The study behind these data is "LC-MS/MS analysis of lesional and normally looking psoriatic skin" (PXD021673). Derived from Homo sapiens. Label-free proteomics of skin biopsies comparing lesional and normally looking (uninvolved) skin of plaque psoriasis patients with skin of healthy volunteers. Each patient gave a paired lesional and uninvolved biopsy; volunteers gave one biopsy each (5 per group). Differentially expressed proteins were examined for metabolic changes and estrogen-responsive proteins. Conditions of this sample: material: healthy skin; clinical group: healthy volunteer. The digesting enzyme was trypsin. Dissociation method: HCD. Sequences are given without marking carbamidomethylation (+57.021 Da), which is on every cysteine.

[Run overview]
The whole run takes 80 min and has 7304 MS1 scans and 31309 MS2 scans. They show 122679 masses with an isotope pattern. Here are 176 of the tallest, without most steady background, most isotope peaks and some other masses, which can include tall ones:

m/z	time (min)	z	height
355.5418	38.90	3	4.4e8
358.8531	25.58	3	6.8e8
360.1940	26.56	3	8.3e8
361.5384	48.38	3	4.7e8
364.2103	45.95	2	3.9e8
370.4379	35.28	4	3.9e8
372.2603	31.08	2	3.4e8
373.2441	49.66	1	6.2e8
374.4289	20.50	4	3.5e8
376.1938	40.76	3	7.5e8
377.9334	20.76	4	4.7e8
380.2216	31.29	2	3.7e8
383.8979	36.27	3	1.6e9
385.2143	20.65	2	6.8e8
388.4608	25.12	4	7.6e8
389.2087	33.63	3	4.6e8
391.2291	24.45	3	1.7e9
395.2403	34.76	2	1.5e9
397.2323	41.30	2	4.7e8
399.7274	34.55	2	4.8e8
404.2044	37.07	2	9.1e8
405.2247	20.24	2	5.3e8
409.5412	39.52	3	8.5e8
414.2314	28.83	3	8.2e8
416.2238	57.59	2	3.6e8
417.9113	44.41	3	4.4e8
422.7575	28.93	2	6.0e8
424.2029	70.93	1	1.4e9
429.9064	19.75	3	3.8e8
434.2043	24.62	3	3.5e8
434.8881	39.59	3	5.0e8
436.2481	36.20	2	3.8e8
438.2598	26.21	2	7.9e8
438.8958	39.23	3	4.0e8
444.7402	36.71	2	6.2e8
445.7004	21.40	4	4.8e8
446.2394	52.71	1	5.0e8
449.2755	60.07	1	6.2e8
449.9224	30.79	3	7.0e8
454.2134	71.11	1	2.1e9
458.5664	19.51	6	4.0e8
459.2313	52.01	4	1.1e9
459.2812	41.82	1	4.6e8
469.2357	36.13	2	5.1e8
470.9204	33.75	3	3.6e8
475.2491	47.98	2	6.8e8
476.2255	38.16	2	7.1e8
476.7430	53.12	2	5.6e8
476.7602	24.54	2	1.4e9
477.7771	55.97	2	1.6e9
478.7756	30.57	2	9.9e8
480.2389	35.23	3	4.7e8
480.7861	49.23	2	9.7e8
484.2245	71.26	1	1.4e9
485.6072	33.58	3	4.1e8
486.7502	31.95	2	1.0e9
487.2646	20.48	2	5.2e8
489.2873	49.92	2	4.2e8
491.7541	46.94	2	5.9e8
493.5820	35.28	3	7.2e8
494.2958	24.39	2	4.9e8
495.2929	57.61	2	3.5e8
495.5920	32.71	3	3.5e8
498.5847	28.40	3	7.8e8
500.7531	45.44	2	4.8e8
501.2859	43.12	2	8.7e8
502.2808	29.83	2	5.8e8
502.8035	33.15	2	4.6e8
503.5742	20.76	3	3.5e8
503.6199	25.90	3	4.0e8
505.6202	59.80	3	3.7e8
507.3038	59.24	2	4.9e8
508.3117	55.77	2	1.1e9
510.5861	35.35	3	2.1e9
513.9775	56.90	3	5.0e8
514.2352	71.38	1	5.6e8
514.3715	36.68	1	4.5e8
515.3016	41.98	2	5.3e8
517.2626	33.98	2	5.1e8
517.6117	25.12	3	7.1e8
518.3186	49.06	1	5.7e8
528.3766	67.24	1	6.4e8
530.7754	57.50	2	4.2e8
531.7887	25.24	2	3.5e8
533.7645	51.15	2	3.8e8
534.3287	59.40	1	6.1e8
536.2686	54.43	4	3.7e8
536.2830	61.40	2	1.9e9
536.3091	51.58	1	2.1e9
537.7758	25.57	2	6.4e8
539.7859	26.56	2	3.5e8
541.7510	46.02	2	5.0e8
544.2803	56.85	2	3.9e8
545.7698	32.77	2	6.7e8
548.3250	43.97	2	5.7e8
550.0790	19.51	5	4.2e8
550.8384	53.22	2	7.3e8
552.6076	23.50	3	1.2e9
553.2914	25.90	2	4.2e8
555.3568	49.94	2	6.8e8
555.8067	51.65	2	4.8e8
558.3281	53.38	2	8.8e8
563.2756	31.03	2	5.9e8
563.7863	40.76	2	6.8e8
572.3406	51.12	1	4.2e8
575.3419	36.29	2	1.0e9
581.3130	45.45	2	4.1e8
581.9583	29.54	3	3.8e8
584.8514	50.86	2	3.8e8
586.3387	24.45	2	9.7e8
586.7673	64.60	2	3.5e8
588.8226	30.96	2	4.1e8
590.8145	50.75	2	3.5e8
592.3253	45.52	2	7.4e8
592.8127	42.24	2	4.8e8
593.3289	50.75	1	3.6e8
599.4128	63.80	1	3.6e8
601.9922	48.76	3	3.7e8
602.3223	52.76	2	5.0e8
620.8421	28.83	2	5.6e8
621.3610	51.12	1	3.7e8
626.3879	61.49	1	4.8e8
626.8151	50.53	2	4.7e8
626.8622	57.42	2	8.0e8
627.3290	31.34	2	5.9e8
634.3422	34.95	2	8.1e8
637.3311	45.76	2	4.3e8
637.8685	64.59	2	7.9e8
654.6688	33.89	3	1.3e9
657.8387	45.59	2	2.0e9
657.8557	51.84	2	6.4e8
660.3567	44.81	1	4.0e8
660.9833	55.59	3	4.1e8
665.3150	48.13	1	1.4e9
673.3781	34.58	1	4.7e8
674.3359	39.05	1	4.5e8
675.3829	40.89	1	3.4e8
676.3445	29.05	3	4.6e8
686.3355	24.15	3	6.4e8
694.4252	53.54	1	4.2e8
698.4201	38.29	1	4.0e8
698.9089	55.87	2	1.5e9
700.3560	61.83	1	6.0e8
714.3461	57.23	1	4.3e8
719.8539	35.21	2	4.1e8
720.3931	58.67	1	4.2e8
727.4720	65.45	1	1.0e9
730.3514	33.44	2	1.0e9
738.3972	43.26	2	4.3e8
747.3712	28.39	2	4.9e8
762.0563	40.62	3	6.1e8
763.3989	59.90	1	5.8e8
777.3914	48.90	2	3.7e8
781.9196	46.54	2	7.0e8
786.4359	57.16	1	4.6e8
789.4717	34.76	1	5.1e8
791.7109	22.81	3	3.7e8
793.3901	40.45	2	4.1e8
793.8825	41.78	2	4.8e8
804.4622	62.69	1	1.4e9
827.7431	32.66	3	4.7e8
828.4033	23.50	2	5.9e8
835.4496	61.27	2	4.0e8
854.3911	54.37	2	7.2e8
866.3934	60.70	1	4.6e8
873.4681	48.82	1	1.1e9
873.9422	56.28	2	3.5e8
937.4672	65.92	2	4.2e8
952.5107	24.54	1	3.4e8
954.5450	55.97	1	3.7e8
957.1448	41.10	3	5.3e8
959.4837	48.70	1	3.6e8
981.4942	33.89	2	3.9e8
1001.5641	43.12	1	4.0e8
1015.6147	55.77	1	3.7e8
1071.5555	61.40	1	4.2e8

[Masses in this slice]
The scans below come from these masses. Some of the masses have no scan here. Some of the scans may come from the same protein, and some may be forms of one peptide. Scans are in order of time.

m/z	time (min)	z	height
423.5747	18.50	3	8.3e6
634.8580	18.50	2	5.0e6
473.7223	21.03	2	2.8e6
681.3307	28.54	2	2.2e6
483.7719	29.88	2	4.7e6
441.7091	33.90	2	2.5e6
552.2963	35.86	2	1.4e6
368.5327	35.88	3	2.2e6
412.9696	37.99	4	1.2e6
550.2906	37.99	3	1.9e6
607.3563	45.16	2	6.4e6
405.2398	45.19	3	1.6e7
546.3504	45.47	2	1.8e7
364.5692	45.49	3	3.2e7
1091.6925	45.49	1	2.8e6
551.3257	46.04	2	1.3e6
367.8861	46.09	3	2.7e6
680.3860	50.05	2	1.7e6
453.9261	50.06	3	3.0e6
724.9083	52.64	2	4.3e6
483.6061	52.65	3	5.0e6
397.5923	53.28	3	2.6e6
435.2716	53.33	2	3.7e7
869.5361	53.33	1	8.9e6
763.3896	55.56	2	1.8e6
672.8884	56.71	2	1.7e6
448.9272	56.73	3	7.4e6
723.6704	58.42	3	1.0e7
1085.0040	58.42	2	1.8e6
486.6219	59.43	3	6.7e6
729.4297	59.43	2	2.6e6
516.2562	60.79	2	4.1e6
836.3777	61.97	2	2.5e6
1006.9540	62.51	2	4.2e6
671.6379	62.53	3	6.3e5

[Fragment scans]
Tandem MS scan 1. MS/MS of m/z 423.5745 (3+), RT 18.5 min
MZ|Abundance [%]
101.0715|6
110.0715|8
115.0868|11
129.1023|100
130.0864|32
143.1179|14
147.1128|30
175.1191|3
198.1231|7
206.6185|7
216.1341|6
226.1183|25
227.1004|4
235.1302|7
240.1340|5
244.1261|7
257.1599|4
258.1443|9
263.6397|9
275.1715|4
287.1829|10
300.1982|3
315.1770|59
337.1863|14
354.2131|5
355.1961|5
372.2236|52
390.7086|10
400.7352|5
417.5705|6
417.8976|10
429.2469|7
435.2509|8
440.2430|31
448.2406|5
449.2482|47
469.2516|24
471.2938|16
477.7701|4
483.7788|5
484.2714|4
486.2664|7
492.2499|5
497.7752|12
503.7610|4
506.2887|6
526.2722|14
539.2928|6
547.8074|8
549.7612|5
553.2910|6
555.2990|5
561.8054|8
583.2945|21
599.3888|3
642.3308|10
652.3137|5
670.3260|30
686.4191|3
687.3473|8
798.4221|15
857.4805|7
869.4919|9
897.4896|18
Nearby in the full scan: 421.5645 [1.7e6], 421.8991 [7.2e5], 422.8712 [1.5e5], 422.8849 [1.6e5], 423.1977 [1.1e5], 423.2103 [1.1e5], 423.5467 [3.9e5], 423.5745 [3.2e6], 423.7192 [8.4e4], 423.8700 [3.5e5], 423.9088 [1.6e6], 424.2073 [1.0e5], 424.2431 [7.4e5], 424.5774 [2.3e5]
Identified fragments: y1 +K 147.1128; y2 +Q 275.1715; y3 +P 372.2236; y4 +V 471.2938; y5 +K 599.3888; y5^2 300.1982; y6 +S 686.4191; y8^2 +GG 400.7352; y9 +G 857.4805; y9^2 429.2469; y10^2 +P 477.7701; b3 +RSA 315.1770; b4^2 +P 206.6185; b5 +G 469.2516; b5^2 235.1302; b6 +G 526.2722; b6^2 263.6397; b7 +G 583.2945; b8 +S 670.3260; b9 +K 798.4221; b10 +V 897.4896; b10^2 449.2482; b11^2 +P 497.7752; b12^2 +Q 561.8054; y1-H2O 129.1023; y1-NH3 130.0864; y2-H2O 257.1599; y2-NH3 258.1443; y3-H2O 354.2131; y3-NH3 355.1961; b8-H2O 652.3137; b9-H2O^2 390.7086; b10-H2O^2 440.2430; b12-NH3^2 553.2910; a3 287.1829; a7 555.2990; a8 642.3308; a10 869.4919; parent-H2O^3 417.5705; parent-NH3^3 417.8976; int(PQ-CO) 198.1231; int(SK) 216.1341; int(PQ) 226.1183; imm(Q) 101.0715
Proposed peptide: RSAPGGGSKVPQK
Probability: 99%

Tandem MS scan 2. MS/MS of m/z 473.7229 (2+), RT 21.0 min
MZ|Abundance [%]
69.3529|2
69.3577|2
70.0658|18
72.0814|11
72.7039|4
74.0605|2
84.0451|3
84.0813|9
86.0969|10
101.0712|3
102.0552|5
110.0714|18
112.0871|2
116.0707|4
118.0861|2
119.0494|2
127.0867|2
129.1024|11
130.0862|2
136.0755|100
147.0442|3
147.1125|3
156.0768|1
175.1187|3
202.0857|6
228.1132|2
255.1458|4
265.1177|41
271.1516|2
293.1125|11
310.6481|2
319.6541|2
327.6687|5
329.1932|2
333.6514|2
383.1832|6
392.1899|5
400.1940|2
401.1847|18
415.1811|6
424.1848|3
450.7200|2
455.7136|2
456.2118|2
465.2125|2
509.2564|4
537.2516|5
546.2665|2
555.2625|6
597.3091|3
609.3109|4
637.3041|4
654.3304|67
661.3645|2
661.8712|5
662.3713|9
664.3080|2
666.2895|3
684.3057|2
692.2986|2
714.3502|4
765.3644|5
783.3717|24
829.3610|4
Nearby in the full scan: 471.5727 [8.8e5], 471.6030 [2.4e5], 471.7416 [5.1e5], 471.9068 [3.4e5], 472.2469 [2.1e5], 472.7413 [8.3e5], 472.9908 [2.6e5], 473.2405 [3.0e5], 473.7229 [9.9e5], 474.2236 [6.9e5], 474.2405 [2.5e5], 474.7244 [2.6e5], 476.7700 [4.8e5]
Identified fragments: y1 +V 118.0861; y2 +H 255.1458; y5 +GRE 597.3091; y6 +G 654.3304; y6^2 327.6687; y7 +E 783.3717; y7^2 392.1899; b2 +YE 293.1125; b6 692.2986; b7 +H 829.3610; b7^2 415.1811; y6-NH3 637.3041; y7-H2O 765.3644; y7-H2O^2 383.1832; a2 265.1177; a6 664.3080; parent-NH3^2 465.2125; int(GGR) 271.1516; int(EGGR) 400.1940; imm(V) 72.0814; imm(E-H2O) 84.0451; imm(E) 102.0552; imm(H) 110.0714; imm(R-NH3) 112.0871; imm(Y) 136.0755
Proposed peptide: YEGGREHV
Probability: 95%

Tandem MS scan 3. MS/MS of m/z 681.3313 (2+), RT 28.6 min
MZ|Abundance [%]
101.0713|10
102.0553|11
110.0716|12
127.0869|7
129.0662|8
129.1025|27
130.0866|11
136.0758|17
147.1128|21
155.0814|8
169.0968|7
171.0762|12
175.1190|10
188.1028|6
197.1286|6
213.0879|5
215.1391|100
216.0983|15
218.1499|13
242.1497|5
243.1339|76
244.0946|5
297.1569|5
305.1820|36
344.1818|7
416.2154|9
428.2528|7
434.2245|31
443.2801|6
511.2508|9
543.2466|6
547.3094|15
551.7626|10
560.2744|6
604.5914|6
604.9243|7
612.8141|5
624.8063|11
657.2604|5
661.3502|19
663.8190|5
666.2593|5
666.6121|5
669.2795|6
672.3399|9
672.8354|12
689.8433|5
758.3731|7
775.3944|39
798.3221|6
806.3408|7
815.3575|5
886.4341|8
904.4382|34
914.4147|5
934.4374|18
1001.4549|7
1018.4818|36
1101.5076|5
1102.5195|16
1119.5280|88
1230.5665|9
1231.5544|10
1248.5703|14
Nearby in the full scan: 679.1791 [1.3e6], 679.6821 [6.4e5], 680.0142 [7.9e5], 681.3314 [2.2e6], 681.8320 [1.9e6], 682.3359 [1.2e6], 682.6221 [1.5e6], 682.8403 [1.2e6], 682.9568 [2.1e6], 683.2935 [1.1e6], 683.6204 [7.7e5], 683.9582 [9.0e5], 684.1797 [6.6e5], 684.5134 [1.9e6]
Identified fragments: y1 +K 147.1128; y2 +A 218.1499; y3 +S 305.1820; y4 +E 434.2245; y5 +L 547.3094; y6 +N 661.3502; y7 +N 775.3944; y8 +E 904.4382; y9 +N 1018.4818; y10 +T 1119.5280; y11 +E 1248.5703; b2 +IE 243.1339; b3 +T 344.1818; b7 815.3575; y1-H2O 129.1025; y1-NH3 130.0866; y4-H2O 416.2154; y7-NH3 758.3731; y8-H2O 886.4341; y9-NH3 1001.4549; y10-H2O 1101.5076; y11-H2O 1230.5665; y11-NH3 1231.5544; b7-NH3 798.3221; a2 215.1391; int(TN-CO) 188.1028; int(TN) 216.0983; int(NE) 244.0946; imm(E) 102.0553
Proposed peptide: IETNENNLESAK
Probability: 99%

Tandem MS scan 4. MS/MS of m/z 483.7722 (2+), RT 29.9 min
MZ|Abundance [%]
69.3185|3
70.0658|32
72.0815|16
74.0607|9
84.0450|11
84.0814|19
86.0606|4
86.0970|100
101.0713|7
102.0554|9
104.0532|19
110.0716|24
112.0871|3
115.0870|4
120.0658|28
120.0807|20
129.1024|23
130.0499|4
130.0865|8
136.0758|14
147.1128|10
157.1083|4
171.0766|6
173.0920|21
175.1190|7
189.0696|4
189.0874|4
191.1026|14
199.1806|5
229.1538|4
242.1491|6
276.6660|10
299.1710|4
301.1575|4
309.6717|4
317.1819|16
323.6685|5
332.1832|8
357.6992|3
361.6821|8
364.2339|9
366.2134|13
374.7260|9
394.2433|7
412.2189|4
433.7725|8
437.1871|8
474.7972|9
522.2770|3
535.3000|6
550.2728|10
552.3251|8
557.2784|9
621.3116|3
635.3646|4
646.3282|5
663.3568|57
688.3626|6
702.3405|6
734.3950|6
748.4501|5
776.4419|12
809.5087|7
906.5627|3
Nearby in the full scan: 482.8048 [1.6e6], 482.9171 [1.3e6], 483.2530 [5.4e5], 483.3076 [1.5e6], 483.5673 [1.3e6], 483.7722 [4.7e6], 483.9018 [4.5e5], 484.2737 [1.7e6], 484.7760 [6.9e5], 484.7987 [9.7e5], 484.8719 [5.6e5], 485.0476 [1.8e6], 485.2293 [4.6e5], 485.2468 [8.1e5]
Identified fragments: y1 +T 120.0658; y2 +A 191.1026; b3 +IIH 364.2339; b5 +GN 535.3000; b6 +Q 663.3568; b6^2 332.1832; b7 +I 776.4419; y1-H2O 102.0554; y2-H2O 173.0920; y7-H2O^2 361.6821; b6-NH3 646.3282; b6-NH3^2 323.6685; a2 199.1806; a6 635.3646; a7 748.4501; int(QI) 242.1491; int(HGNQ) 437.1871; imm(T) 74.0607; imm(Q-NH3) 84.0450; imm(L/I) 86.0970; imm(Q) 101.0713; imm(H) 110.0716
Proposed peptide: IIHGNQIAT
Probability: 98%

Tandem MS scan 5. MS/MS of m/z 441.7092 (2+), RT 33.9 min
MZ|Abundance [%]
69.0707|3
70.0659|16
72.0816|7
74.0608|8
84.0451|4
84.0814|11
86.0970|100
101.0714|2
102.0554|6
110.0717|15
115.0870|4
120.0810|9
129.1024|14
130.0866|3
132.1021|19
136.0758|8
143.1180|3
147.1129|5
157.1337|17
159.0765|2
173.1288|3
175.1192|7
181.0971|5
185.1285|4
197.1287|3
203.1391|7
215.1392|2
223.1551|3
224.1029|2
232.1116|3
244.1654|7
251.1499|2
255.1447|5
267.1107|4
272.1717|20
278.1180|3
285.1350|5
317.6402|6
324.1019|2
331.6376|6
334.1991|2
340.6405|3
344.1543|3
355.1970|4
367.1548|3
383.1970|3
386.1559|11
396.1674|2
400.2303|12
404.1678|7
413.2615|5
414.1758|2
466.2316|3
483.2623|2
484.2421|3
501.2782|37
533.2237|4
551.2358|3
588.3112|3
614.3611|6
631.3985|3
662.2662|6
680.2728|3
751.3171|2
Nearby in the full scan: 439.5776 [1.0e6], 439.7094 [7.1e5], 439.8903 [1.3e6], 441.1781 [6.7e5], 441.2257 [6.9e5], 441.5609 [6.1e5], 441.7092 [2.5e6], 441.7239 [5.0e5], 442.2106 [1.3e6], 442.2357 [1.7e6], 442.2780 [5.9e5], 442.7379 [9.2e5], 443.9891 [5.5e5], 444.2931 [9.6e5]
Identified fragments: y1 +I 132.1021; y2 +A 203.1391; b2 +EH 267.1107; b3 +H 404.1678; b4 +F 551.2358; b5 +E 680.2728; b5^2 340.6405; b6 +A 751.3171; y2-H2O 185.1285; b3-H2O 386.1559; b4-H2O 533.2237; b5-H2O 662.2662; b5-H2O^2 331.6376; b6-H2O^2 367.1548; a1 102.0554; int(HF) 285.1350; int(HFE-H2O) 396.1674; int(HFE) 414.1758; imm(E-H2O) 84.0451; imm(L/I) 86.0970; imm(H) 110.0717; imm(F) 120.0810
Proposed peptide: EHHFEAI
Probability: 90%

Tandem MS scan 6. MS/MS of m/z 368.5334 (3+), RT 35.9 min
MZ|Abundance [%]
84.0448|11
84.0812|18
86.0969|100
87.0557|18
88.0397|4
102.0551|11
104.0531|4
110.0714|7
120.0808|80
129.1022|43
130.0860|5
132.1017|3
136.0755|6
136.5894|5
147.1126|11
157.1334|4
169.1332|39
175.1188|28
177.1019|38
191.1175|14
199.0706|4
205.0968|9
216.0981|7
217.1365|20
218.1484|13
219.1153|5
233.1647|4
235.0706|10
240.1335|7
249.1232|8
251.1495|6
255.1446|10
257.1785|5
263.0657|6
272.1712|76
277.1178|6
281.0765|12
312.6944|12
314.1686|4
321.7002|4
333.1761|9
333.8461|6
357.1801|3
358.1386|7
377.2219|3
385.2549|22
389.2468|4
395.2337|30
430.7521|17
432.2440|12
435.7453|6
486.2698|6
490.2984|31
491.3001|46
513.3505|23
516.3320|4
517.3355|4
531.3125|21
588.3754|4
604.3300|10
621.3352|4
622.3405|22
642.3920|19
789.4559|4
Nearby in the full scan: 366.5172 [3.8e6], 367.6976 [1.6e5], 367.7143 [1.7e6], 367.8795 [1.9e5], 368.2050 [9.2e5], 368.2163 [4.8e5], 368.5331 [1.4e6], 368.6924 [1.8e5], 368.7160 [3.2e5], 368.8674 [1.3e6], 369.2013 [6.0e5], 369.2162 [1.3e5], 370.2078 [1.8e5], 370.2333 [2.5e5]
Identified fragments: y1 +R 175.1188; y2 +P 272.1712; y2^2 136.5894; y3 +L 385.2549; y4 +K 513.3505; y4^2 257.1785; y5 +E 642.3920; y5^2 321.7002; y6 +F 789.4559; y6^2 395.2337; y7^2 +A 430.7521; y2-NH3 255.1446; y5-H2O^2 312.6944; y8-H2O^2 486.2698; a1 87.0557; a2 216.0981; int(FE-CO) 249.1232; int(FE) 277.1178; imm(E-H2O) 84.0448; imm(K-NH3) 84.0812; imm(L/I) 86.0969; imm(E) 102.0551; imm(F) 120.0808
Proposed peptide: NEAFEKLPR
Probability: 99%

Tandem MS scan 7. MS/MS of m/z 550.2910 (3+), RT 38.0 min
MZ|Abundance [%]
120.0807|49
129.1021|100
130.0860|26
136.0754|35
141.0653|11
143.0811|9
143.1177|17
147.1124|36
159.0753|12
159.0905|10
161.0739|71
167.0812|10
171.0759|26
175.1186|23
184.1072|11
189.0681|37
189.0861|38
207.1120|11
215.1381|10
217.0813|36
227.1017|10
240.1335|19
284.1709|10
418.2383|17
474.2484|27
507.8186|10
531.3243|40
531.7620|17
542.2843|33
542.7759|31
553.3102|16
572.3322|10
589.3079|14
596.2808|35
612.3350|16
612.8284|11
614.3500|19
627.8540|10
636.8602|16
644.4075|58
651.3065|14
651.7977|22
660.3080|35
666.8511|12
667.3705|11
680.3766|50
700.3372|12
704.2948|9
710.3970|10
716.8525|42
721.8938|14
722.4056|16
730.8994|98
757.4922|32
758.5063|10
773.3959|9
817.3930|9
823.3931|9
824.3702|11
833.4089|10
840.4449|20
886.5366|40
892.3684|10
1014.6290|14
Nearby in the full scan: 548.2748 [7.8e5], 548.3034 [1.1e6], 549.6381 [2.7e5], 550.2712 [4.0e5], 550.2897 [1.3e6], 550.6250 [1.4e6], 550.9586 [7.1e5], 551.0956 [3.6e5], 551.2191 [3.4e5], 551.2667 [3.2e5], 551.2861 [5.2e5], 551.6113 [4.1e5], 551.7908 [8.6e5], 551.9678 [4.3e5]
Identified fragments: y1 +K 147.1124; y3 +RD 418.2383; y4 +I 531.3243; y5 +L 644.4075; y6 +I 757.4922; y7 +E 886.5366; y8 +K 1014.6290; y8^2 507.8186; y10^2 +EE 636.8602; y11^2 +S 680.3766; y12^2 +T 730.8994; b2 +GM 189.0681; b8 892.3684; y1-H2O 129.1021; y1-NH3 130.0860; y10-H2O^2 627.8540; y12-H2O^2 721.8938; a2 161.0739
Proposed peptide: GMTSEEKEILIRDK
Probability: 99%

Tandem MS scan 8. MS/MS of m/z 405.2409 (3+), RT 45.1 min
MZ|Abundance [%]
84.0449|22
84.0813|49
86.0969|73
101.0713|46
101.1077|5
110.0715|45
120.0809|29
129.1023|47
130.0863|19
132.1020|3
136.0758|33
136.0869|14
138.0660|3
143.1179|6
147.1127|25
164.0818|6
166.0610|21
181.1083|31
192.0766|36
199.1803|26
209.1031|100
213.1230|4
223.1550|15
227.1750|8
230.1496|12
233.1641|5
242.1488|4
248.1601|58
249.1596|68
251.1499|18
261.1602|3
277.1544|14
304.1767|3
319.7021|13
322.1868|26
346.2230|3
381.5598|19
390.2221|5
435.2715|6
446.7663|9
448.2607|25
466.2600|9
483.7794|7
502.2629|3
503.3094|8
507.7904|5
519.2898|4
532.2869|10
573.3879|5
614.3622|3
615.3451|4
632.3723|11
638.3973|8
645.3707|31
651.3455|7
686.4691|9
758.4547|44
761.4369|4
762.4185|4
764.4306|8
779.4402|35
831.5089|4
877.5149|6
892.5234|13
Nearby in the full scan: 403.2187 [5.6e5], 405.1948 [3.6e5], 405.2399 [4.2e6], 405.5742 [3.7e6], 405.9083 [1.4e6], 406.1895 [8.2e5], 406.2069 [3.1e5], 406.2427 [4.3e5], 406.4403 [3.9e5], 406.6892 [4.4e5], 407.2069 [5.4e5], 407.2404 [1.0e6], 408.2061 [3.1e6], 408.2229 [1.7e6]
Identified fragments: y1 +K 147.1127; y2 +T 248.1601; y4 +RD 519.2898; y5 +L 632.3723; y6 +F 779.4402; y6^2 390.2221; y7 +L 892.5234; y7^2 446.7663; y8^2 +L 503.3094; y9^3 +H 381.5598; b2 +AH 209.1031; b3 +L 322.1868; b4 +L 435.2715; b8^2 483.7794; y1-H2O 129.1023; y1-NH3 130.0863; y2-H2O 230.1496; y4-NH3 502.2629; y5-H2O 614.3622; y5-NH3 615.3451; y6-H2O 761.4369; y6-NH3 762.4185; b3-H2O 304.1767; a2 181.1083; int(LL-CO) 199.1803; int(HL-CO) 223.1550; int(LL) 227.1750; int(LF-CO) 233.1641; int(HL) 251.1499; int(LF) 261.1602; int(FLRD) 532.2869; imm(K-NH3) 84.0813; imm(L/I) 86.0969; imm(K) 101.1077; imm(H) 110.0715; imm(F) 120.0809
Proposed peptide: AHLLFLRDTK
Probability: 99%

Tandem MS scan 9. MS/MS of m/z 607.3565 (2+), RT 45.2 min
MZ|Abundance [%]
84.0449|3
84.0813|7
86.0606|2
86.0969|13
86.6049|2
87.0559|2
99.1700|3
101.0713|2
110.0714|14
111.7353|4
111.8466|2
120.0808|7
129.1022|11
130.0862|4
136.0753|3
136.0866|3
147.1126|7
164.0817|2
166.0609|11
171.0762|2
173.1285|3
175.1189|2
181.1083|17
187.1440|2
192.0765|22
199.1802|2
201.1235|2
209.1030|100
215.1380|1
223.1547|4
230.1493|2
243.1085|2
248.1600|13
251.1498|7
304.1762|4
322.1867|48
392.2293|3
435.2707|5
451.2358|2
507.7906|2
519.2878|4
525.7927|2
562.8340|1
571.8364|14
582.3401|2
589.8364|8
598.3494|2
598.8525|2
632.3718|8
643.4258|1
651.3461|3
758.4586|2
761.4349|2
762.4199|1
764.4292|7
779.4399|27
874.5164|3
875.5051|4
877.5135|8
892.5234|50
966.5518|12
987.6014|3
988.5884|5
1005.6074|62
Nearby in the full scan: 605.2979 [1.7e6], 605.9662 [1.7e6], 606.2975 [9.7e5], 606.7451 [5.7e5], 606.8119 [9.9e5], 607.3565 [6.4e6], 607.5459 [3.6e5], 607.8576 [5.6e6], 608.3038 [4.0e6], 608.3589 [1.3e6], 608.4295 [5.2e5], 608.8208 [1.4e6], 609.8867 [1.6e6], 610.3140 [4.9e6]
The same neutral mass as scan 8, at another charge and at about the same time. Recurring here: that scan's b3, b4, y1, y2, y4, y5, y6 and y7.
Identified fragments: y1 +K 147.1126; y2 +T 248.1600; y4 +RD 519.2878; y5 +L 632.3718; y6 +F 779.4399; y7 +L 892.5234; y8 +L 1005.6074; y9^2 +H 571.8364; b2 +AH 209.1030; b3 +L 322.1867; b4 +L 435.2707; b5 +F 582.3401; b8 +LRD 966.5518; y1-H2O 129.1022; y1-NH3 130.0862; y2-H2O 230.1493; y6-H2O 761.4349; y6-NH3 762.4199; y7-H2O 874.5164; y7-NH3 875.5051; y8-H2O 987.6014; y8-NH3 988.5884; y9-H2O^2 562.8340; b3-H2O 304.1762; b9-NH3^2 525.7927; a2 181.1083; parent-H2O^2 598.3494; int(HL-CO) 223.1547; int(HL) 251.1498; imm(K-NH3) 84.0813; imm(L/I) 86.0969; imm(H) 110.0714; imm(F) 120.0808; parent-H2O^2 M+1 598.8525
Proposed peptide: AHLLFLRDTK
Probability: 99%

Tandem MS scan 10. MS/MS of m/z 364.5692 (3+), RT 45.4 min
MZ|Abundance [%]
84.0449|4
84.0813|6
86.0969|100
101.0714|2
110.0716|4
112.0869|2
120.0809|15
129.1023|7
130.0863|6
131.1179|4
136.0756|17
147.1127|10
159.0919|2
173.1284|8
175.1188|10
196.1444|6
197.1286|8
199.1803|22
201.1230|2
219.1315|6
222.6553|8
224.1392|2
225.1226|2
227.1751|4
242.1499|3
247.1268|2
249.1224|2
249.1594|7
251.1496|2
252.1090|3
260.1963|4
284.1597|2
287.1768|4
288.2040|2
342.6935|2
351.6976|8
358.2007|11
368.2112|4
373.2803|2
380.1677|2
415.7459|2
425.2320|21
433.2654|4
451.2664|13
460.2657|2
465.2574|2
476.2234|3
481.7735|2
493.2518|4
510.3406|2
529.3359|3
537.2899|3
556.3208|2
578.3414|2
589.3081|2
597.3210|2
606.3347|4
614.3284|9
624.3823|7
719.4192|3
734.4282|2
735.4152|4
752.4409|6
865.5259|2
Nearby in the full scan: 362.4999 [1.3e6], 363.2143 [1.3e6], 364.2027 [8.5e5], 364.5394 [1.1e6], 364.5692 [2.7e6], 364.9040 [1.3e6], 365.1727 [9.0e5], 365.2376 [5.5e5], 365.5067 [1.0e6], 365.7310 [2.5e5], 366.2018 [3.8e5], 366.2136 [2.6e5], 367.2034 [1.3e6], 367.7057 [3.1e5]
Identified fragments: y1 +K 147.1127; y2 +L 260.1963; y3 +I 373.2803; y4 +H 510.3406; y5 +N 624.3823; y6 +Q 752.4409; y7 +L 865.5259; y7^2 433.2654; b2 +LI 227.1751; b6 719.4192; y1-H2O 129.1023; y1-NH3 130.0863; y6-NH3 735.4152; y6-NH3^2 368.2112; b6-NH3^2 351.6976; a2 199.1803; int(LQ) 242.1499; int(HI) 251.1496; int(NH) 252.1090; int(QNH) 380.1677; int(LQNH) 493.2518; imm(Q-NH3) 84.0449; imm(K-NH3) 84.0813; imm(L/I) 86.0969; imm(Q) 101.0714; imm(H) 110.0716
Proposed peptide: LILQNHILK
Probability: 99%

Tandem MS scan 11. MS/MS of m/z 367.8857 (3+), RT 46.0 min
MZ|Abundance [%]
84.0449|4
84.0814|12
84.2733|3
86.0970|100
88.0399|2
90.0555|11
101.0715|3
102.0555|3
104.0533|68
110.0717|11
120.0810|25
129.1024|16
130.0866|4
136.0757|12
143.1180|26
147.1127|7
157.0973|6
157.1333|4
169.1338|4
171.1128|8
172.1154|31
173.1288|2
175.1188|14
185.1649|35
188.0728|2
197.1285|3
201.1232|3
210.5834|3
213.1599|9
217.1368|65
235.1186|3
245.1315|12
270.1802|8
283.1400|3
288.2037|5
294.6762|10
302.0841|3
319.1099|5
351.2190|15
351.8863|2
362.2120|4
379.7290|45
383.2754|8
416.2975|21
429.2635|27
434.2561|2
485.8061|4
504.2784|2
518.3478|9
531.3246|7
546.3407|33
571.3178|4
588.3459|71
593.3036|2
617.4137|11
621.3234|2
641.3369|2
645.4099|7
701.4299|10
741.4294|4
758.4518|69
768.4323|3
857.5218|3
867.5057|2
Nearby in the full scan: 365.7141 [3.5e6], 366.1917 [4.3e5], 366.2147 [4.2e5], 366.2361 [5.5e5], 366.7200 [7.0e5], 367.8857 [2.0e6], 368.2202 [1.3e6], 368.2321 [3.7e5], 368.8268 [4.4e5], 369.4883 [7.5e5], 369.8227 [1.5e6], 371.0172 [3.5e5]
Identified fragments: y1 +R 175.1188; y2 +I 288.2037; y3 +K 416.2975; y4 +D 531.3246; y5 +G 588.3459; y5^2 294.6762; y6 +I 701.4299; y6^2 351.2190; y7 +G 758.4518; y7^2 379.7290; y8 +V 857.5218; y8^2 429.2635; y9^2 +L 485.8061; b2 +ML 245.1315; y7-NH3 741.4294; a2 217.1368; parent-NH3^3 362.2120; int(VG-CO) 129.1024; int(GI-CO) 143.1180; int(VG) 157.0973; int(GI) 171.1128; int(LV-CO) 185.1649; int(LV) 213.1599; int(LVG) 270.1802; imm(K-NH3) 84.0814; imm(L/I) 86.0970; imm(D) 88.0399; imm(M) 104.0533
Proposed peptide: MLVGIGDKIR
Probability: 99%

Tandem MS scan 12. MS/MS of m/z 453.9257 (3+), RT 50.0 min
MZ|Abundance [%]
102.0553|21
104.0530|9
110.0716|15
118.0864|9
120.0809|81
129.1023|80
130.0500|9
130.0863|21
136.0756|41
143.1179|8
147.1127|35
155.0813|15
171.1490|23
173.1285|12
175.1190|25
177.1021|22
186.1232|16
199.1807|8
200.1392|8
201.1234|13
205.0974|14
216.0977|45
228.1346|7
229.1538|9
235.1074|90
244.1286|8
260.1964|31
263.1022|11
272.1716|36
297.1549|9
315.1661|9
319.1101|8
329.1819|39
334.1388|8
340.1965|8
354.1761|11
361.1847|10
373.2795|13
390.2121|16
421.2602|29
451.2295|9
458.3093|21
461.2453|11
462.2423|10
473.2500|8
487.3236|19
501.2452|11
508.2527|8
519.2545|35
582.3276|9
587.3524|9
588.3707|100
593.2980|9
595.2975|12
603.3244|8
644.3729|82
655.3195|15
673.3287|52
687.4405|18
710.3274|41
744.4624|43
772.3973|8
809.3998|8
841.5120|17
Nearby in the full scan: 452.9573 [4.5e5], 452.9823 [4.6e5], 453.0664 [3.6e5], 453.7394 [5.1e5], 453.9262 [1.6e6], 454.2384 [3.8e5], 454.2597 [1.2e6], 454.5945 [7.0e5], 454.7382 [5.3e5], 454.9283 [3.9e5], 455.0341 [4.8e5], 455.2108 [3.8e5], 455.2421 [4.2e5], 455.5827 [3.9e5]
Identified fragments: y1 +K 147.1127; y2 +L 260.1964; y3 +I 373.2795; y4 +N 487.3236; y5 +T 588.3707; y6 +V 687.4405; y7 +G 744.4624; y8 +P 841.5120; y8^2 421.2602; b2 +GK 186.1232; b4 +GF 390.2121; b5 +E 519.2545; b7 +PG 673.3287; b8 +V 772.3973; y1-H2O 129.1023; y1-NH3 130.0863; b5-H2O 501.2452; b7-H2O 655.3195; int(VTN-H2O) 297.1549; int(VTN) 315.1661; int(TNI) 329.1819; int(GFE) 334.1388; int(PGVTNI) 582.3276; imm(E) 102.0553; imm(F) 120.0809
Proposed peptide: GKGFEPGVTNILK
Probability: 99%

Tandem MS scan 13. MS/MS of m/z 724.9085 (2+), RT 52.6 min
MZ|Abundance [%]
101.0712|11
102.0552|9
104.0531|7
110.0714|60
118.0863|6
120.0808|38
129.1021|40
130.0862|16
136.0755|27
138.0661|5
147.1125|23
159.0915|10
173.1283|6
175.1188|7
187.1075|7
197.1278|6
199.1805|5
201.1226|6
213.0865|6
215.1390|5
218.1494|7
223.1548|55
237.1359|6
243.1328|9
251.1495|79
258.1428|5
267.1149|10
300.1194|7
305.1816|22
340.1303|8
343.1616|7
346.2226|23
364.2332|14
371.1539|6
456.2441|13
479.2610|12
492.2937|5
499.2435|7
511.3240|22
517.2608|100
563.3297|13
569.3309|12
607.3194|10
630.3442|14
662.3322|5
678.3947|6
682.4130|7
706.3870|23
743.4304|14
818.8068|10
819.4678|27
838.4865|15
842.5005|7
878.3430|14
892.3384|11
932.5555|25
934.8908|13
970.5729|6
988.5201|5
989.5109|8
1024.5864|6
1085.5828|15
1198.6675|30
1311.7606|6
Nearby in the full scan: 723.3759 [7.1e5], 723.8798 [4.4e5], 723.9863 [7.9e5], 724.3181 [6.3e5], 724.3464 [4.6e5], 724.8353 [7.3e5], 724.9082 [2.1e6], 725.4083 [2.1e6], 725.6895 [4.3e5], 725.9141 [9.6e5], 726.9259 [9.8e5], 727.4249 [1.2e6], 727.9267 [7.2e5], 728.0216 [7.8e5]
Identified fragments: y1 +K 147.1125; y2 +A 218.1494; y3 +S 305.1816; y5 +PD 517.2608; y6 +I 630.3442; y7 +L 743.4304; y8 +V 842.5005; y10 +DQ 1085.5828; y11 +I 1198.6675; y12 +L 1311.7606; b2 +HL 251.1495; b3 +I 364.2332; b4 +D 479.2610; b5 +Q 607.3194; b6 +V 706.3870; b7 +L 819.4678; b8 +I 932.5555; y1-H2O 129.1021; y1-NH3 130.0862; y2-NH3 201.1226; b3-H2O 346.2226; a2 223.1548; a6 678.3947; int(PD) 213.0865; int(PDS) 300.1194; int(DQV) 343.1616; int(PDSA) 371.1539; int(IDQV) 456.2441; imm(Q) 101.0712; imm(H) 110.0714
Proposed peptide: HLIDQVLIPDSAK
Probability: 99%

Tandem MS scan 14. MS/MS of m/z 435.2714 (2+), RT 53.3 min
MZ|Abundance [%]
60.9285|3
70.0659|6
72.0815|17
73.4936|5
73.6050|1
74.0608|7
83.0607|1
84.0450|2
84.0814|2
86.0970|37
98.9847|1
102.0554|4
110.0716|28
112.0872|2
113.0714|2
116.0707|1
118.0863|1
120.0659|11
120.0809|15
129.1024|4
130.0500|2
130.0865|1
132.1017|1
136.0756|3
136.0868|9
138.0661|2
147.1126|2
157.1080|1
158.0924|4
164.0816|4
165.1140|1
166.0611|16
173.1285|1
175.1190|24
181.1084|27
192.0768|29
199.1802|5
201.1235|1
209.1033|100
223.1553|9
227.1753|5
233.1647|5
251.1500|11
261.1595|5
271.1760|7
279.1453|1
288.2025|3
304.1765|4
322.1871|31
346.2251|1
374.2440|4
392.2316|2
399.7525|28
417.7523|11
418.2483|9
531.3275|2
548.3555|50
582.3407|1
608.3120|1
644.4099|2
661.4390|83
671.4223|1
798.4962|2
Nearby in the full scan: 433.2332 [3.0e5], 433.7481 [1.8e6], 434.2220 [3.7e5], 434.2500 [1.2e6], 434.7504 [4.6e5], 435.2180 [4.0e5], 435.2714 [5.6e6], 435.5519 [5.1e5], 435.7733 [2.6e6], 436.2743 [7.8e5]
Against scan 9, the neutral mass is about 344.17 Da lighter. Shared peaks include that scan's b2, b3 and b5. Moved by the same mass, divided by the ion's charge: scan 9's y4 to 175.1190 (y1 here), y5 to 288.2025 (y2 here), y7 to 548.3555 (y4 here), y8 to 661.4390 (y5 here), y9^2 to 399.7525 (y6^2 here).
Identified fragments: y1 +R 175.1190; y2 +L 288.2025; y4 +LF 548.3555; y5 +L 661.4390; y6 +H 798.4962; y6^2 399.7525; b2 +AH 209.1033; b3 +L 322.1871; b5 +LF 582.3407; y1-H2O 157.1080; y1-NH3 158.0924; y2-NH3 271.1760; y3-NH3 418.2483; y4-NH3 531.3275; y5-NH3 644.4099; b3-H2O 304.1765; a2 181.1084; int(LL-CO) 199.1802; int(HL-CO) 223.1553; int(LL) 227.1753; int(LF-CO) 233.1647; int(HL) 251.1500; int(LF) 261.1595; int(LLF) 374.2440; imm(L/I) 86.0970; imm(H) 110.0716; imm(R-NH3) 112.0872; imm(F) 120.0809
Proposed peptide: AHLLFLR
Probability: 98%

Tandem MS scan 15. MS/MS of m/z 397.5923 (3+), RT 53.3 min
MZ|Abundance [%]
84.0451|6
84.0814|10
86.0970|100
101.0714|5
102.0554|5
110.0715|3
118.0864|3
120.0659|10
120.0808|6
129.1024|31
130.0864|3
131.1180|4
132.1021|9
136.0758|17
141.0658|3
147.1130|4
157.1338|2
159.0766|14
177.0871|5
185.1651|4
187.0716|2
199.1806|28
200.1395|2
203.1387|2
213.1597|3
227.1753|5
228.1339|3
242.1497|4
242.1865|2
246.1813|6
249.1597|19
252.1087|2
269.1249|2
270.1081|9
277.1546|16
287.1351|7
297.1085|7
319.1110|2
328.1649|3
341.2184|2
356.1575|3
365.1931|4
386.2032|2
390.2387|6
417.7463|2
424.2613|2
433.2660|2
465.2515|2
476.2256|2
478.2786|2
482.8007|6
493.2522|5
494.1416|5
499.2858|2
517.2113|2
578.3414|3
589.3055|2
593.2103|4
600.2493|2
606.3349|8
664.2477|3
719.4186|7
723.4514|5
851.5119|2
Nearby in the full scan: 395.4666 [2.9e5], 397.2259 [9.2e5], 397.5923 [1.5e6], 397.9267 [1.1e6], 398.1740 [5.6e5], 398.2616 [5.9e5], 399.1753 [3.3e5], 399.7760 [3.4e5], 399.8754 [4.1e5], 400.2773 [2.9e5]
Relative to scan 10, this peptide measures about 99.07 Da heavier. The peaks in common include that scan's b2 and b6. Shifted by that mass, divided by the ion's charge: that scan's y1 to 246.1813 (y2 here), y5 to 723.4514 (y6 here), y6 to 851.5119 (y7 here), y7^2 to 482.8007 (y8^2 here).
Identified fragments: y1 +V 118.0864; y2 +K 246.1813; y6 723.4514; y7 +Q 851.5119; y8^2 +L 482.8007; b2 +LI 227.1753; b6 719.4186; y7-NH3^2 417.7463; a2 199.1806; int(NHI) 365.1931; int(NHIL) 478.2786; int(LQNH) 493.2522; imm(Q-NH3) 84.0451; imm(K-NH3) 84.0814; imm(L/I) 86.0970; imm(Q) 101.0714; imm(H) 110.0715
Proposed peptide: LILQNHILKV
Probability: 85%
Alternatives: something else, 15%

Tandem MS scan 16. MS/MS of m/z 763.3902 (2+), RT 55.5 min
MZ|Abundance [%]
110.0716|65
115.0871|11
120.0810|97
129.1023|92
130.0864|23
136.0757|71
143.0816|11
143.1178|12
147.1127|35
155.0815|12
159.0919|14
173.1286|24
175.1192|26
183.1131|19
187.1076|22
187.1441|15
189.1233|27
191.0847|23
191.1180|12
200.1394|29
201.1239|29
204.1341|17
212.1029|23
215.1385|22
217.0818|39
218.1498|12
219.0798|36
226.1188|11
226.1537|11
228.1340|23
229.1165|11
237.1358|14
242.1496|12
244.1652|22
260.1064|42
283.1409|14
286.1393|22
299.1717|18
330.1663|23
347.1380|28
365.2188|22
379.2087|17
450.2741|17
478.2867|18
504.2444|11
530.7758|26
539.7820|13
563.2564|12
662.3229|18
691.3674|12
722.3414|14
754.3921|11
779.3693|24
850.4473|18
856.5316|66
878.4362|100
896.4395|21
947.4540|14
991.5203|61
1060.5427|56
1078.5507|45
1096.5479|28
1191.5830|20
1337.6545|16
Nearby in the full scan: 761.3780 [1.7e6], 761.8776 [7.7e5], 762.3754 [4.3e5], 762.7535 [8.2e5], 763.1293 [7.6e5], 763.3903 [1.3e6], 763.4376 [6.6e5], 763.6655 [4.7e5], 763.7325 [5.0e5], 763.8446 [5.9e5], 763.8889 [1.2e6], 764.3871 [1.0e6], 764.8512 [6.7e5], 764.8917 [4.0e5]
Identified fragments: y2 +VA 189.1233; b2 +LQ 242.1496; b3 +H 379.2087; b6 +VED 722.3414; b7 +G 779.3693; b8 +V 878.4362; b9 +L 991.5203; b10 +S 1078.5507; b10^2 539.7820; b12 +MQ 1337.6545; y3-H2O 299.1717; b10-H2O 1060.5427; b10-H2O^2 530.7758; b11-H2O 1191.5830; a8 850.4473; int(SMQ) 347.1380; imm(H) 110.0716
Proposed peptide: LQHVEDGVLSMQVA
Probability: 99%

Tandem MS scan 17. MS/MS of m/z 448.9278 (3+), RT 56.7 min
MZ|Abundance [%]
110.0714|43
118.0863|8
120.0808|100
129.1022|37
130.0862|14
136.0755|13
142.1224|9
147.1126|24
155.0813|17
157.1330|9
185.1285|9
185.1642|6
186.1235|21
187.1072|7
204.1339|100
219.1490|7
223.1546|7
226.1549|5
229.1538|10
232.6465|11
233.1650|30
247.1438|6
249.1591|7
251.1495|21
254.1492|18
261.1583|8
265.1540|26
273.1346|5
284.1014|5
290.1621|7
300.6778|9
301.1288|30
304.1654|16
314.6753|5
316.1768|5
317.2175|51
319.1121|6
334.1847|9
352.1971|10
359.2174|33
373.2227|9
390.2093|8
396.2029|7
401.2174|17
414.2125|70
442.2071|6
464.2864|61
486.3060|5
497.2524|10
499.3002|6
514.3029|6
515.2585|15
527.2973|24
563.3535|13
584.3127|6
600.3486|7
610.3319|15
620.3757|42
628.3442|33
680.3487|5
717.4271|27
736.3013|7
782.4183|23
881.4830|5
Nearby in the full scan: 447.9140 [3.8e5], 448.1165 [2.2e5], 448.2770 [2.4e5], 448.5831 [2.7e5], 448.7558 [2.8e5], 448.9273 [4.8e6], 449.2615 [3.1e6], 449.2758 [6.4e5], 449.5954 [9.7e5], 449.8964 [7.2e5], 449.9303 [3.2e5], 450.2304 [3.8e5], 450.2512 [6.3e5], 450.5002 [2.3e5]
Identified fragments: y1 +K 147.1126; y2 +G 204.1339; y3 +I 317.2175; y4 +F 464.2864; y4^2 232.6465; y5 +V 563.3535; y6 +G 620.3757; y7 +P 717.4271; y7^2 359.2174; b3 +LYH 414.2125; b4 +L 527.2973; b5 +T 628.3442; b5^2 314.6753; b7 +PG 782.4183; b8 +V 881.4830; y1-H2O 129.1022; y1-NH3 130.0862; y2-H2O 186.1235; y2-NH3 187.1072; b3-H2O 396.2029; b5-H2O 610.3319; a2 249.1591; a4 499.3002; a5 600.3486; int(PG) 155.0813; int(VF-CO) 219.1490; int(HL-CO) 223.1546; int(FI-CO) 233.1650; int(VF) 247.1438; int(HL) 251.1495; int(PGV) 254.1492; int(FI) 261.1583; int(YH-CO) 273.1346; int(YH) 301.1288; int(GVF) 304.1654; int(HLT-H2O) 334.1847; int(HLT) 352.1971; int(PGVF) 401.2174; int(PGVFI) 514.3029; int(YHLT) 515.2585; imm(H) 110.0714; imm(F) 120.0808; imm(Y) 136.0755
Proposed peptide: LYHLTPGVFIGK
Probability: 99%

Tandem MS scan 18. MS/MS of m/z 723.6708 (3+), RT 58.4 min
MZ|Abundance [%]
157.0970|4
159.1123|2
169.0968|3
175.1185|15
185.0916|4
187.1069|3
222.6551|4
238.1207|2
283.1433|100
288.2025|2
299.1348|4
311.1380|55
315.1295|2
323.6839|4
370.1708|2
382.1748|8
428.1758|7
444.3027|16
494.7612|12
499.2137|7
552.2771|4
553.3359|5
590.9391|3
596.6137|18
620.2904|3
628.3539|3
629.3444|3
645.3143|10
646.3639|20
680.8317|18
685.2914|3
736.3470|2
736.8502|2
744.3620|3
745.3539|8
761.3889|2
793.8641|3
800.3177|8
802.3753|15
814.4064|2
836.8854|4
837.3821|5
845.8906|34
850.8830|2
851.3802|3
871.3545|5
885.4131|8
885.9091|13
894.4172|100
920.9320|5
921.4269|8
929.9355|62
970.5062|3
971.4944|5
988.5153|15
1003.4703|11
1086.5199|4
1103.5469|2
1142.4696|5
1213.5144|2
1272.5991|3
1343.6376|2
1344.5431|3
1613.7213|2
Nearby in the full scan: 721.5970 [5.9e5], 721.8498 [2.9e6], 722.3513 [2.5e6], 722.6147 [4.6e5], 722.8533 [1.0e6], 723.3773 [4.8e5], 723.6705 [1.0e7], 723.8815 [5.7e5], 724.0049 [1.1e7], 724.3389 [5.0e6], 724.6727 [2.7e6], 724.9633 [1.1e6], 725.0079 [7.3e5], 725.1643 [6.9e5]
Identified fragments: y1 +R 175.1185; y3 +IR 444.3027; y3^2 222.6551; y5 +SD 646.3639; y5^2 323.6839; y6 +D 761.3889; y8 +NL 988.5153; y8^2 494.7612; y9 +D 1103.5469; y9^2 552.2771; y10^2 +W 645.3143; y11^2 +A 680.8317; y12^2 +E 745.3539; y13^2 +N 802.3753; y14^2 +S 845.8906; y15^2 +P 894.4172; y15^3 596.6137; y16^2 +A 929.9355; y16^3 620.2904; y17^2 +F 1003.4703; b2 +YF 311.1380; b3 +A 382.1748; y5-H2O 628.3539; y6-NH3 744.3620; y8-H2O 970.5062; y8-NH3 971.4944; y9-NH3 1086.5199; y10-NH3 1272.5991; y11-NH3 1343.6376; y12-H2O^2 736.3470; y13-NH3^2 793.8641; y14-H2O^2 836.8854; y14-NH3^2 837.3821; y15-H2O^2 885.4131; y15-NH3^2 885.9091; y16-H2O^2 920.9320; y16-NH3^2 921.4269; a2 283.1433; int(PS-CO) 157.0970; int(AP) 169.0968; int(PS) 185.0916; int(PSN) 299.1348; int(NEA) 315.1295; int(APSN) 370.1708; int(PSNE) 428.1758; int(PSNEA) 499.2137; int(PSNEAW) 685.2914; y12-H2O^2 M+1 736.8502
Proposed peptide: YFAPSNEAWDNLDSDIRR
Probability: 99%

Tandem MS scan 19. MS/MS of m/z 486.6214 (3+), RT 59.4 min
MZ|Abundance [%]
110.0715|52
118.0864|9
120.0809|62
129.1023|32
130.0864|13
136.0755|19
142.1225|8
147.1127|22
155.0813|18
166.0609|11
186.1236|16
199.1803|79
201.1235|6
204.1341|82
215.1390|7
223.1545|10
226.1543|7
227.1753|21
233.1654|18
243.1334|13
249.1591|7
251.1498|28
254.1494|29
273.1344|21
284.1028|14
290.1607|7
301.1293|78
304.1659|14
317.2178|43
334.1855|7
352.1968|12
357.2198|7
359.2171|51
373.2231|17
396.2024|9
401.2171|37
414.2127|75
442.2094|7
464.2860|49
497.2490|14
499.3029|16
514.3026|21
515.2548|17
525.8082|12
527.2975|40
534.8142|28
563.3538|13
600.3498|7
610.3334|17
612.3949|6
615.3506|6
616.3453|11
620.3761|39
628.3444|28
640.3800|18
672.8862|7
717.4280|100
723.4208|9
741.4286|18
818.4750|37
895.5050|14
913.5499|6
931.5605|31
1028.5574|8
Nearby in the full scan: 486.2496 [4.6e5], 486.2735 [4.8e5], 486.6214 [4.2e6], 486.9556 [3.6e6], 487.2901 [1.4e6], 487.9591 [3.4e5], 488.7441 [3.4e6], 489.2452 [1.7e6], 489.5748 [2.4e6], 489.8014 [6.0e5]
Compared with scan 17, this peptide measures about 113.08 Da heavier. The peaks in common include that scan's y1, y2, y3, y4, y5, y6, y7 and y7^2. Moved by the same mass: that scan's b3 to 527.2975 (b4 here), b4 to 640.3800 (b5 here), b5 to 741.4286 (b6 here), b7 to 895.5050 (b8 here).
Identified fragments: y1 +K 147.1127; y2 +G 204.1341; y3 +I 317.2178; y4 +F 464.2860; y5 +V 563.3538; y6 +G 620.3761; y7 +P 717.4280; y7^2 359.2171; y8 +T 818.4750; y9 +L 931.5605; y10^2 +H 534.8142; y11^2 +Y 616.3453; y12^2 +L 672.8862; b2 +IL 227.1753; b4 +YH 527.2975; b5 +L 640.3800; b6 +T 741.4286; b8 +PG 895.5050; y1-H2O 129.1023; y1-NH3 130.0864; y2-H2O 186.1236; y9-H2O 913.5499; y10-H2O^2 525.8082; b6-H2O 723.4208; a2 199.1803; a4 499.3029; int(PG) 155.0813; int(LT) 215.1390; int(HL-CO) 223.1545; int(HL) 251.1498; int(PGV) 254.1494; int(YH-CO) 273.1344; int(YH) 301.1293; int(GVF) 304.1659; int(HLT-H2O) 334.1855; int(HLT) 352.1968; int(PGVF) 401.2171; int(LYH) 414.2127; int(PGVFI) 514.3026; imm(H) 110.0715; imm(F) 120.0809; imm(Y) 136.0755
Proposed peptide: ILYHLTPGVFIGK
Probability: 99%

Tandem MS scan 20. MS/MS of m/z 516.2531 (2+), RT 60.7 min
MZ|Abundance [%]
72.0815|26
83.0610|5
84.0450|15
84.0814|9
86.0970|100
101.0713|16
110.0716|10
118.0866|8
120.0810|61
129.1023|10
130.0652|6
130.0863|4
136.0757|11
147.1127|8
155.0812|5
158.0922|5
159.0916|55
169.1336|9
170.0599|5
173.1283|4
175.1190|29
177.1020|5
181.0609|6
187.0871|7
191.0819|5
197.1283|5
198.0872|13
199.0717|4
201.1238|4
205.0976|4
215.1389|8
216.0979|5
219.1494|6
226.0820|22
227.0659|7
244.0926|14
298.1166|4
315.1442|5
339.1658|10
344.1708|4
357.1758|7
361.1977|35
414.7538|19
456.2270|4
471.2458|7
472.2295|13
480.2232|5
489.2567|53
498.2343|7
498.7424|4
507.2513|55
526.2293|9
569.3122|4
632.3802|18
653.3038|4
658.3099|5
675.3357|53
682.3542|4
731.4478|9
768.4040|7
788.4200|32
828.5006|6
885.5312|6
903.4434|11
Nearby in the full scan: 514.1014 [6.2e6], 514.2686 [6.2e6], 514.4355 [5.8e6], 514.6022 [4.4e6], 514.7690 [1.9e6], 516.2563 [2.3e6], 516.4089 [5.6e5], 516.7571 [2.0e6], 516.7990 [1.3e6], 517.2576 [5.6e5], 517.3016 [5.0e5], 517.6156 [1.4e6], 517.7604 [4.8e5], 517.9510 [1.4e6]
Identified fragments: y1 +R 175.1190; y2 +W 361.1977; y3 +Q 489.2567; y4 +W 675.3357; y5 +L 788.4200; y6 +D 903.4434; b2 +QD 244.0926; b3 +L 357.1758; y1-NH3 158.0922; y2-NH3 344.1708; y3-H2O 471.2458; y3-NH3 472.2295; y4-NH3 658.3099; b2-H2O 226.0820; b2-NH3 227.0659; b3-H2O 339.1658; b4-NH3 526.2293; b5-H2O 653.3038; a1 101.0713; a2 216.0979; parent-H2O^2 507.2513; int(WQ) 315.1442; imm(Q-NH3) 84.0450; imm(L/I) 86.0970; imm(W) 159.0916
Proposed peptide: QDLWQWR
Probability: 90%

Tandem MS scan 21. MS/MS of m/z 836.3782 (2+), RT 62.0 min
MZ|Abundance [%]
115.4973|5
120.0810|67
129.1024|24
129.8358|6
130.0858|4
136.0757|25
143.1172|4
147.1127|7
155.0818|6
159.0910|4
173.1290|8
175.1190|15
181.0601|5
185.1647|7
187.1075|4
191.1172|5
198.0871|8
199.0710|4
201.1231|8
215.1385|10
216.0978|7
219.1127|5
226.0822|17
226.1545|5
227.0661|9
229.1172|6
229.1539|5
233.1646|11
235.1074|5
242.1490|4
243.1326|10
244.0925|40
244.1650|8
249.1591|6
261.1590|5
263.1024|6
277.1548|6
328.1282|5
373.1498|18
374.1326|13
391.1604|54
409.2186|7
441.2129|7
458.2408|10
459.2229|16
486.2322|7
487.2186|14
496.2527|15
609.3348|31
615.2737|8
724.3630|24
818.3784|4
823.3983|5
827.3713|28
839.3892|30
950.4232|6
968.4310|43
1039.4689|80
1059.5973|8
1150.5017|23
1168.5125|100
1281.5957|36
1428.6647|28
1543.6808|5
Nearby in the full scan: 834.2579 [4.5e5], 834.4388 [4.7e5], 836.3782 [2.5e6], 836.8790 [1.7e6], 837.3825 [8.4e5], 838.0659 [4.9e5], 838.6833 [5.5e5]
Identified fragments: y1 +R 175.1190; y3 +SF 409.2186; y4 +S 496.2527; y5 +L 609.3348; y6 +D 724.3630; y7 +D 839.3892; y8 +E 968.4310; y9 +A 1039.4689; y10 +E 1168.5125; y11 +I 1281.5957; y12 +F 1428.6647; y13 +D 1543.6808; b2 +QD 244.0925; b3 +F 391.1604; y8-H2O 950.4232; y10-H2O 1150.5017; b2-H2O 226.0822; b2-NH3 227.0661; b3-H2O 373.1498; b3-NH3 374.1326; b4-H2O 486.2322; b4-NH3 487.2186; b5-H2O 615.2737; a2 216.0978; parent-H2O^2 827.3713; int(LS-CO) 173.1290; int(LS) 201.1231; int(IE-CO) 215.1385; int(DL) 229.1172; int(FI-CO) 233.1646; int(SF) 235.1074; int(IE) 243.1326; int(FI) 261.1590; int(DF) 263.1024; imm(F) 120.0810
Proposed peptide: QDFIEAEDDLSSFR
Probability: 99%

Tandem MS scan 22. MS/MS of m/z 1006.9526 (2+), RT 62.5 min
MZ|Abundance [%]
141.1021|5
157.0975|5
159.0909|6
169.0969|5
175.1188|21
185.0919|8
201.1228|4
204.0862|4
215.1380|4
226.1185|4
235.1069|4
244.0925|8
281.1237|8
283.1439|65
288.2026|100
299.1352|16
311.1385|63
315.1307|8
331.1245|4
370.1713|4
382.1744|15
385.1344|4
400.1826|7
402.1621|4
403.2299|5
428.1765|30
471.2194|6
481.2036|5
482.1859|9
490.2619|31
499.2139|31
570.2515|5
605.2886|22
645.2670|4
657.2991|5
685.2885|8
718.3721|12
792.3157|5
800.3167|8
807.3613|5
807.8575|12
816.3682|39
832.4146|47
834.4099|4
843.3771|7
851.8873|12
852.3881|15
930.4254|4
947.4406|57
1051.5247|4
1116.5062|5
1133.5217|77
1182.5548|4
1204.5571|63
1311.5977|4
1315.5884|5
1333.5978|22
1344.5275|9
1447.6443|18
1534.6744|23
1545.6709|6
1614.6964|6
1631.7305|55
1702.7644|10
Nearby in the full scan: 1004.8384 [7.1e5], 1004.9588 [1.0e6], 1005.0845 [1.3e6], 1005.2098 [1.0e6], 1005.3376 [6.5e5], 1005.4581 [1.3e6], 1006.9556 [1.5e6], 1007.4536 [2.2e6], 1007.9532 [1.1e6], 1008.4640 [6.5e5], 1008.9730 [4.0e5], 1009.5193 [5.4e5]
Against scan 18, this peptide measures about 156.10 Da lighter. Shared peaks include that scan's b2, b3 and y1. Moved by the same mass: scan 18's y3 to 288.2026 (y2 here), y5 to 490.2619 (y4 here), y6 to 605.2886 (y5 here), y8 to 832.4146 (y7 here), y9 to 947.4406 (y8 here).
Identified fragments: y1 +R 175.1188; y2 +I 288.2026; y3 +D 403.2299; y4 +S 490.2619; y5 +D 605.2886; y6 +L 718.3721; y7 +N 832.4146; y8 +D 947.4406; y9 +W 1133.5217; y10 +A 1204.5571; y11 +E 1333.5978; y12 +N 1447.6443; y13 +S 1534.6744; y14 +P 1631.7305; y14^2 816.3682; y15 +A 1702.7644; y15^2 851.8873; b2 +YF 311.1385; b3 +A 382.1744; y11-H2O 1315.5884; y14-NH3 1614.6964; y14-H2O^2 807.3613; y14-NH3^2 807.8575; y15-NH3^2 843.3771; b7-NH3 792.3157; a2 283.1439; int(AP-CO) 141.1021; int(PS-CO) 157.0975; int(AP) 169.0969; int(PS) 185.0919; int(NE) 244.0925; int(PSN-H2O) 281.1237; int(PSN) 299.1352; int(NEA) 315.1307; int(SNE) 331.1245; int(APSN) 370.1713; int(SNEA) 402.1621; int(PSNE) 428.1765; int(PSNEA) 499.2139; int(PSNEAW) 685.2885; imm(W) 159.0909; y15^2 M+1 852.3881
Proposed peptide: YFAPSNEAWDNLDSDIR
Probability: 99%

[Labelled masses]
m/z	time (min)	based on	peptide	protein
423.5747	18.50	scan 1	RSAPGGGSKVPQK	NPM1
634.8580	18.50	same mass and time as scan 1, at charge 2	RSAPGGGSKVPQK	NPM1
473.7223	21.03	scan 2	YEGGREHV	ORM2
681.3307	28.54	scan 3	IETNENNLESAK	CKAP4
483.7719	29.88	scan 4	IIHGNQIAT	POSTN
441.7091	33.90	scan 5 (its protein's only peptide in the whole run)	EHHFEAI	AKR7A2 (rests on one peptide)
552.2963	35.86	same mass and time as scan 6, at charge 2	NEAFEKLPR	POSTN
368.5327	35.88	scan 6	NEAFEKLPR	POSTN
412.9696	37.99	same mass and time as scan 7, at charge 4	GMTSEEKEILIRDK	POSTN
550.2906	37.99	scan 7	GMTSEEKEILIRDK	POSTN
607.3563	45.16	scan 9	AHLLFLRDTK	ORM2
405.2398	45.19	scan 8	AHLLFLRDTK	ORM2
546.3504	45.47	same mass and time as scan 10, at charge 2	LILQNHILK	POSTN
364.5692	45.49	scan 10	LILQNHILK	POSTN
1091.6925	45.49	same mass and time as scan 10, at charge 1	LILQNHILK	POSTN
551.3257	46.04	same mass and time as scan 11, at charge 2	MLVGIGDKIR	ATP5F1C
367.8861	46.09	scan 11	MLVGIGDKIR	ATP5F1C
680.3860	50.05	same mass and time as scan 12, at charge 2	GKGFEPGVTNILK	POSTN
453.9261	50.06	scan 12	GKGFEPGVTNILK	POSTN
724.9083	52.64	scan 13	HLIDQVLIPDSAK	POSTN
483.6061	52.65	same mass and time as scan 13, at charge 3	HLIDQVLIPDSAK	POSTN
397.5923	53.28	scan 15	LILQNHILKV	POSTN
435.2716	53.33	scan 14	AHLLFLR	ORM2
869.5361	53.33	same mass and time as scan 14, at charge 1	AHLLFLR	ORM2
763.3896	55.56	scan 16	LQHVEDGVLSMQVA	CKAP4
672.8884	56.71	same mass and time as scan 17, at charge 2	LYHLTPGVFIGK	POSTN
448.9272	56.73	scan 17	LYHLTPGVFIGK	POSTN
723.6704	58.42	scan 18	YFAPSNEAWDNLDSDIRR	POSTN
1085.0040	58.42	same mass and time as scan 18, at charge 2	YFAPSNEAWDNLDSDIRR	POSTN
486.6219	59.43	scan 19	ILYHLTPGVFIGK	POSTN
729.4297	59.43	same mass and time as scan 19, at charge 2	ILYHLTPGVFIGK	POSTN
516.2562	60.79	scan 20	QDLWQWR	NPM1
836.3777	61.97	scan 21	QDFIEAEDDLSSFR	POSTN
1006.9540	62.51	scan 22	YFAPSNEAWDNLDSDIR	POSTN
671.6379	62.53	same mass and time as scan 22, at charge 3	YFAPSNEAWDNLDSDIR	POSTN

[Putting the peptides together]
- Scans 1 and 20: 2 peptides of Nucleophosmin (NPM1, P06748). These scans cover residues 142-154 and 285-291 of its 294 residues.
- Scans 2, 8, 9 and 14: 3 peptides of Alpha-1-acid glycoprotein 2 (ORM2, P19652). These scans cover residues 109-126 of its 201 residues.
- Scans 3 and 16: 2 peptides of Cytoskeleton-associated protein 4 (CKAP4, Q07065). These scans cover residues 413-426 and 567-578 of its 602 residues.
- Scans 4, 6, 7, 10, 12, 13, 15, 17, 18, 19, 21 and 22: 12 peptides of Periostin (POSTN, Q15063). These scans cover residues 134-151, 211-219, 238-251, 276-284, 359-371, 427-436, 543-556 and 563-586 of its 836 residues.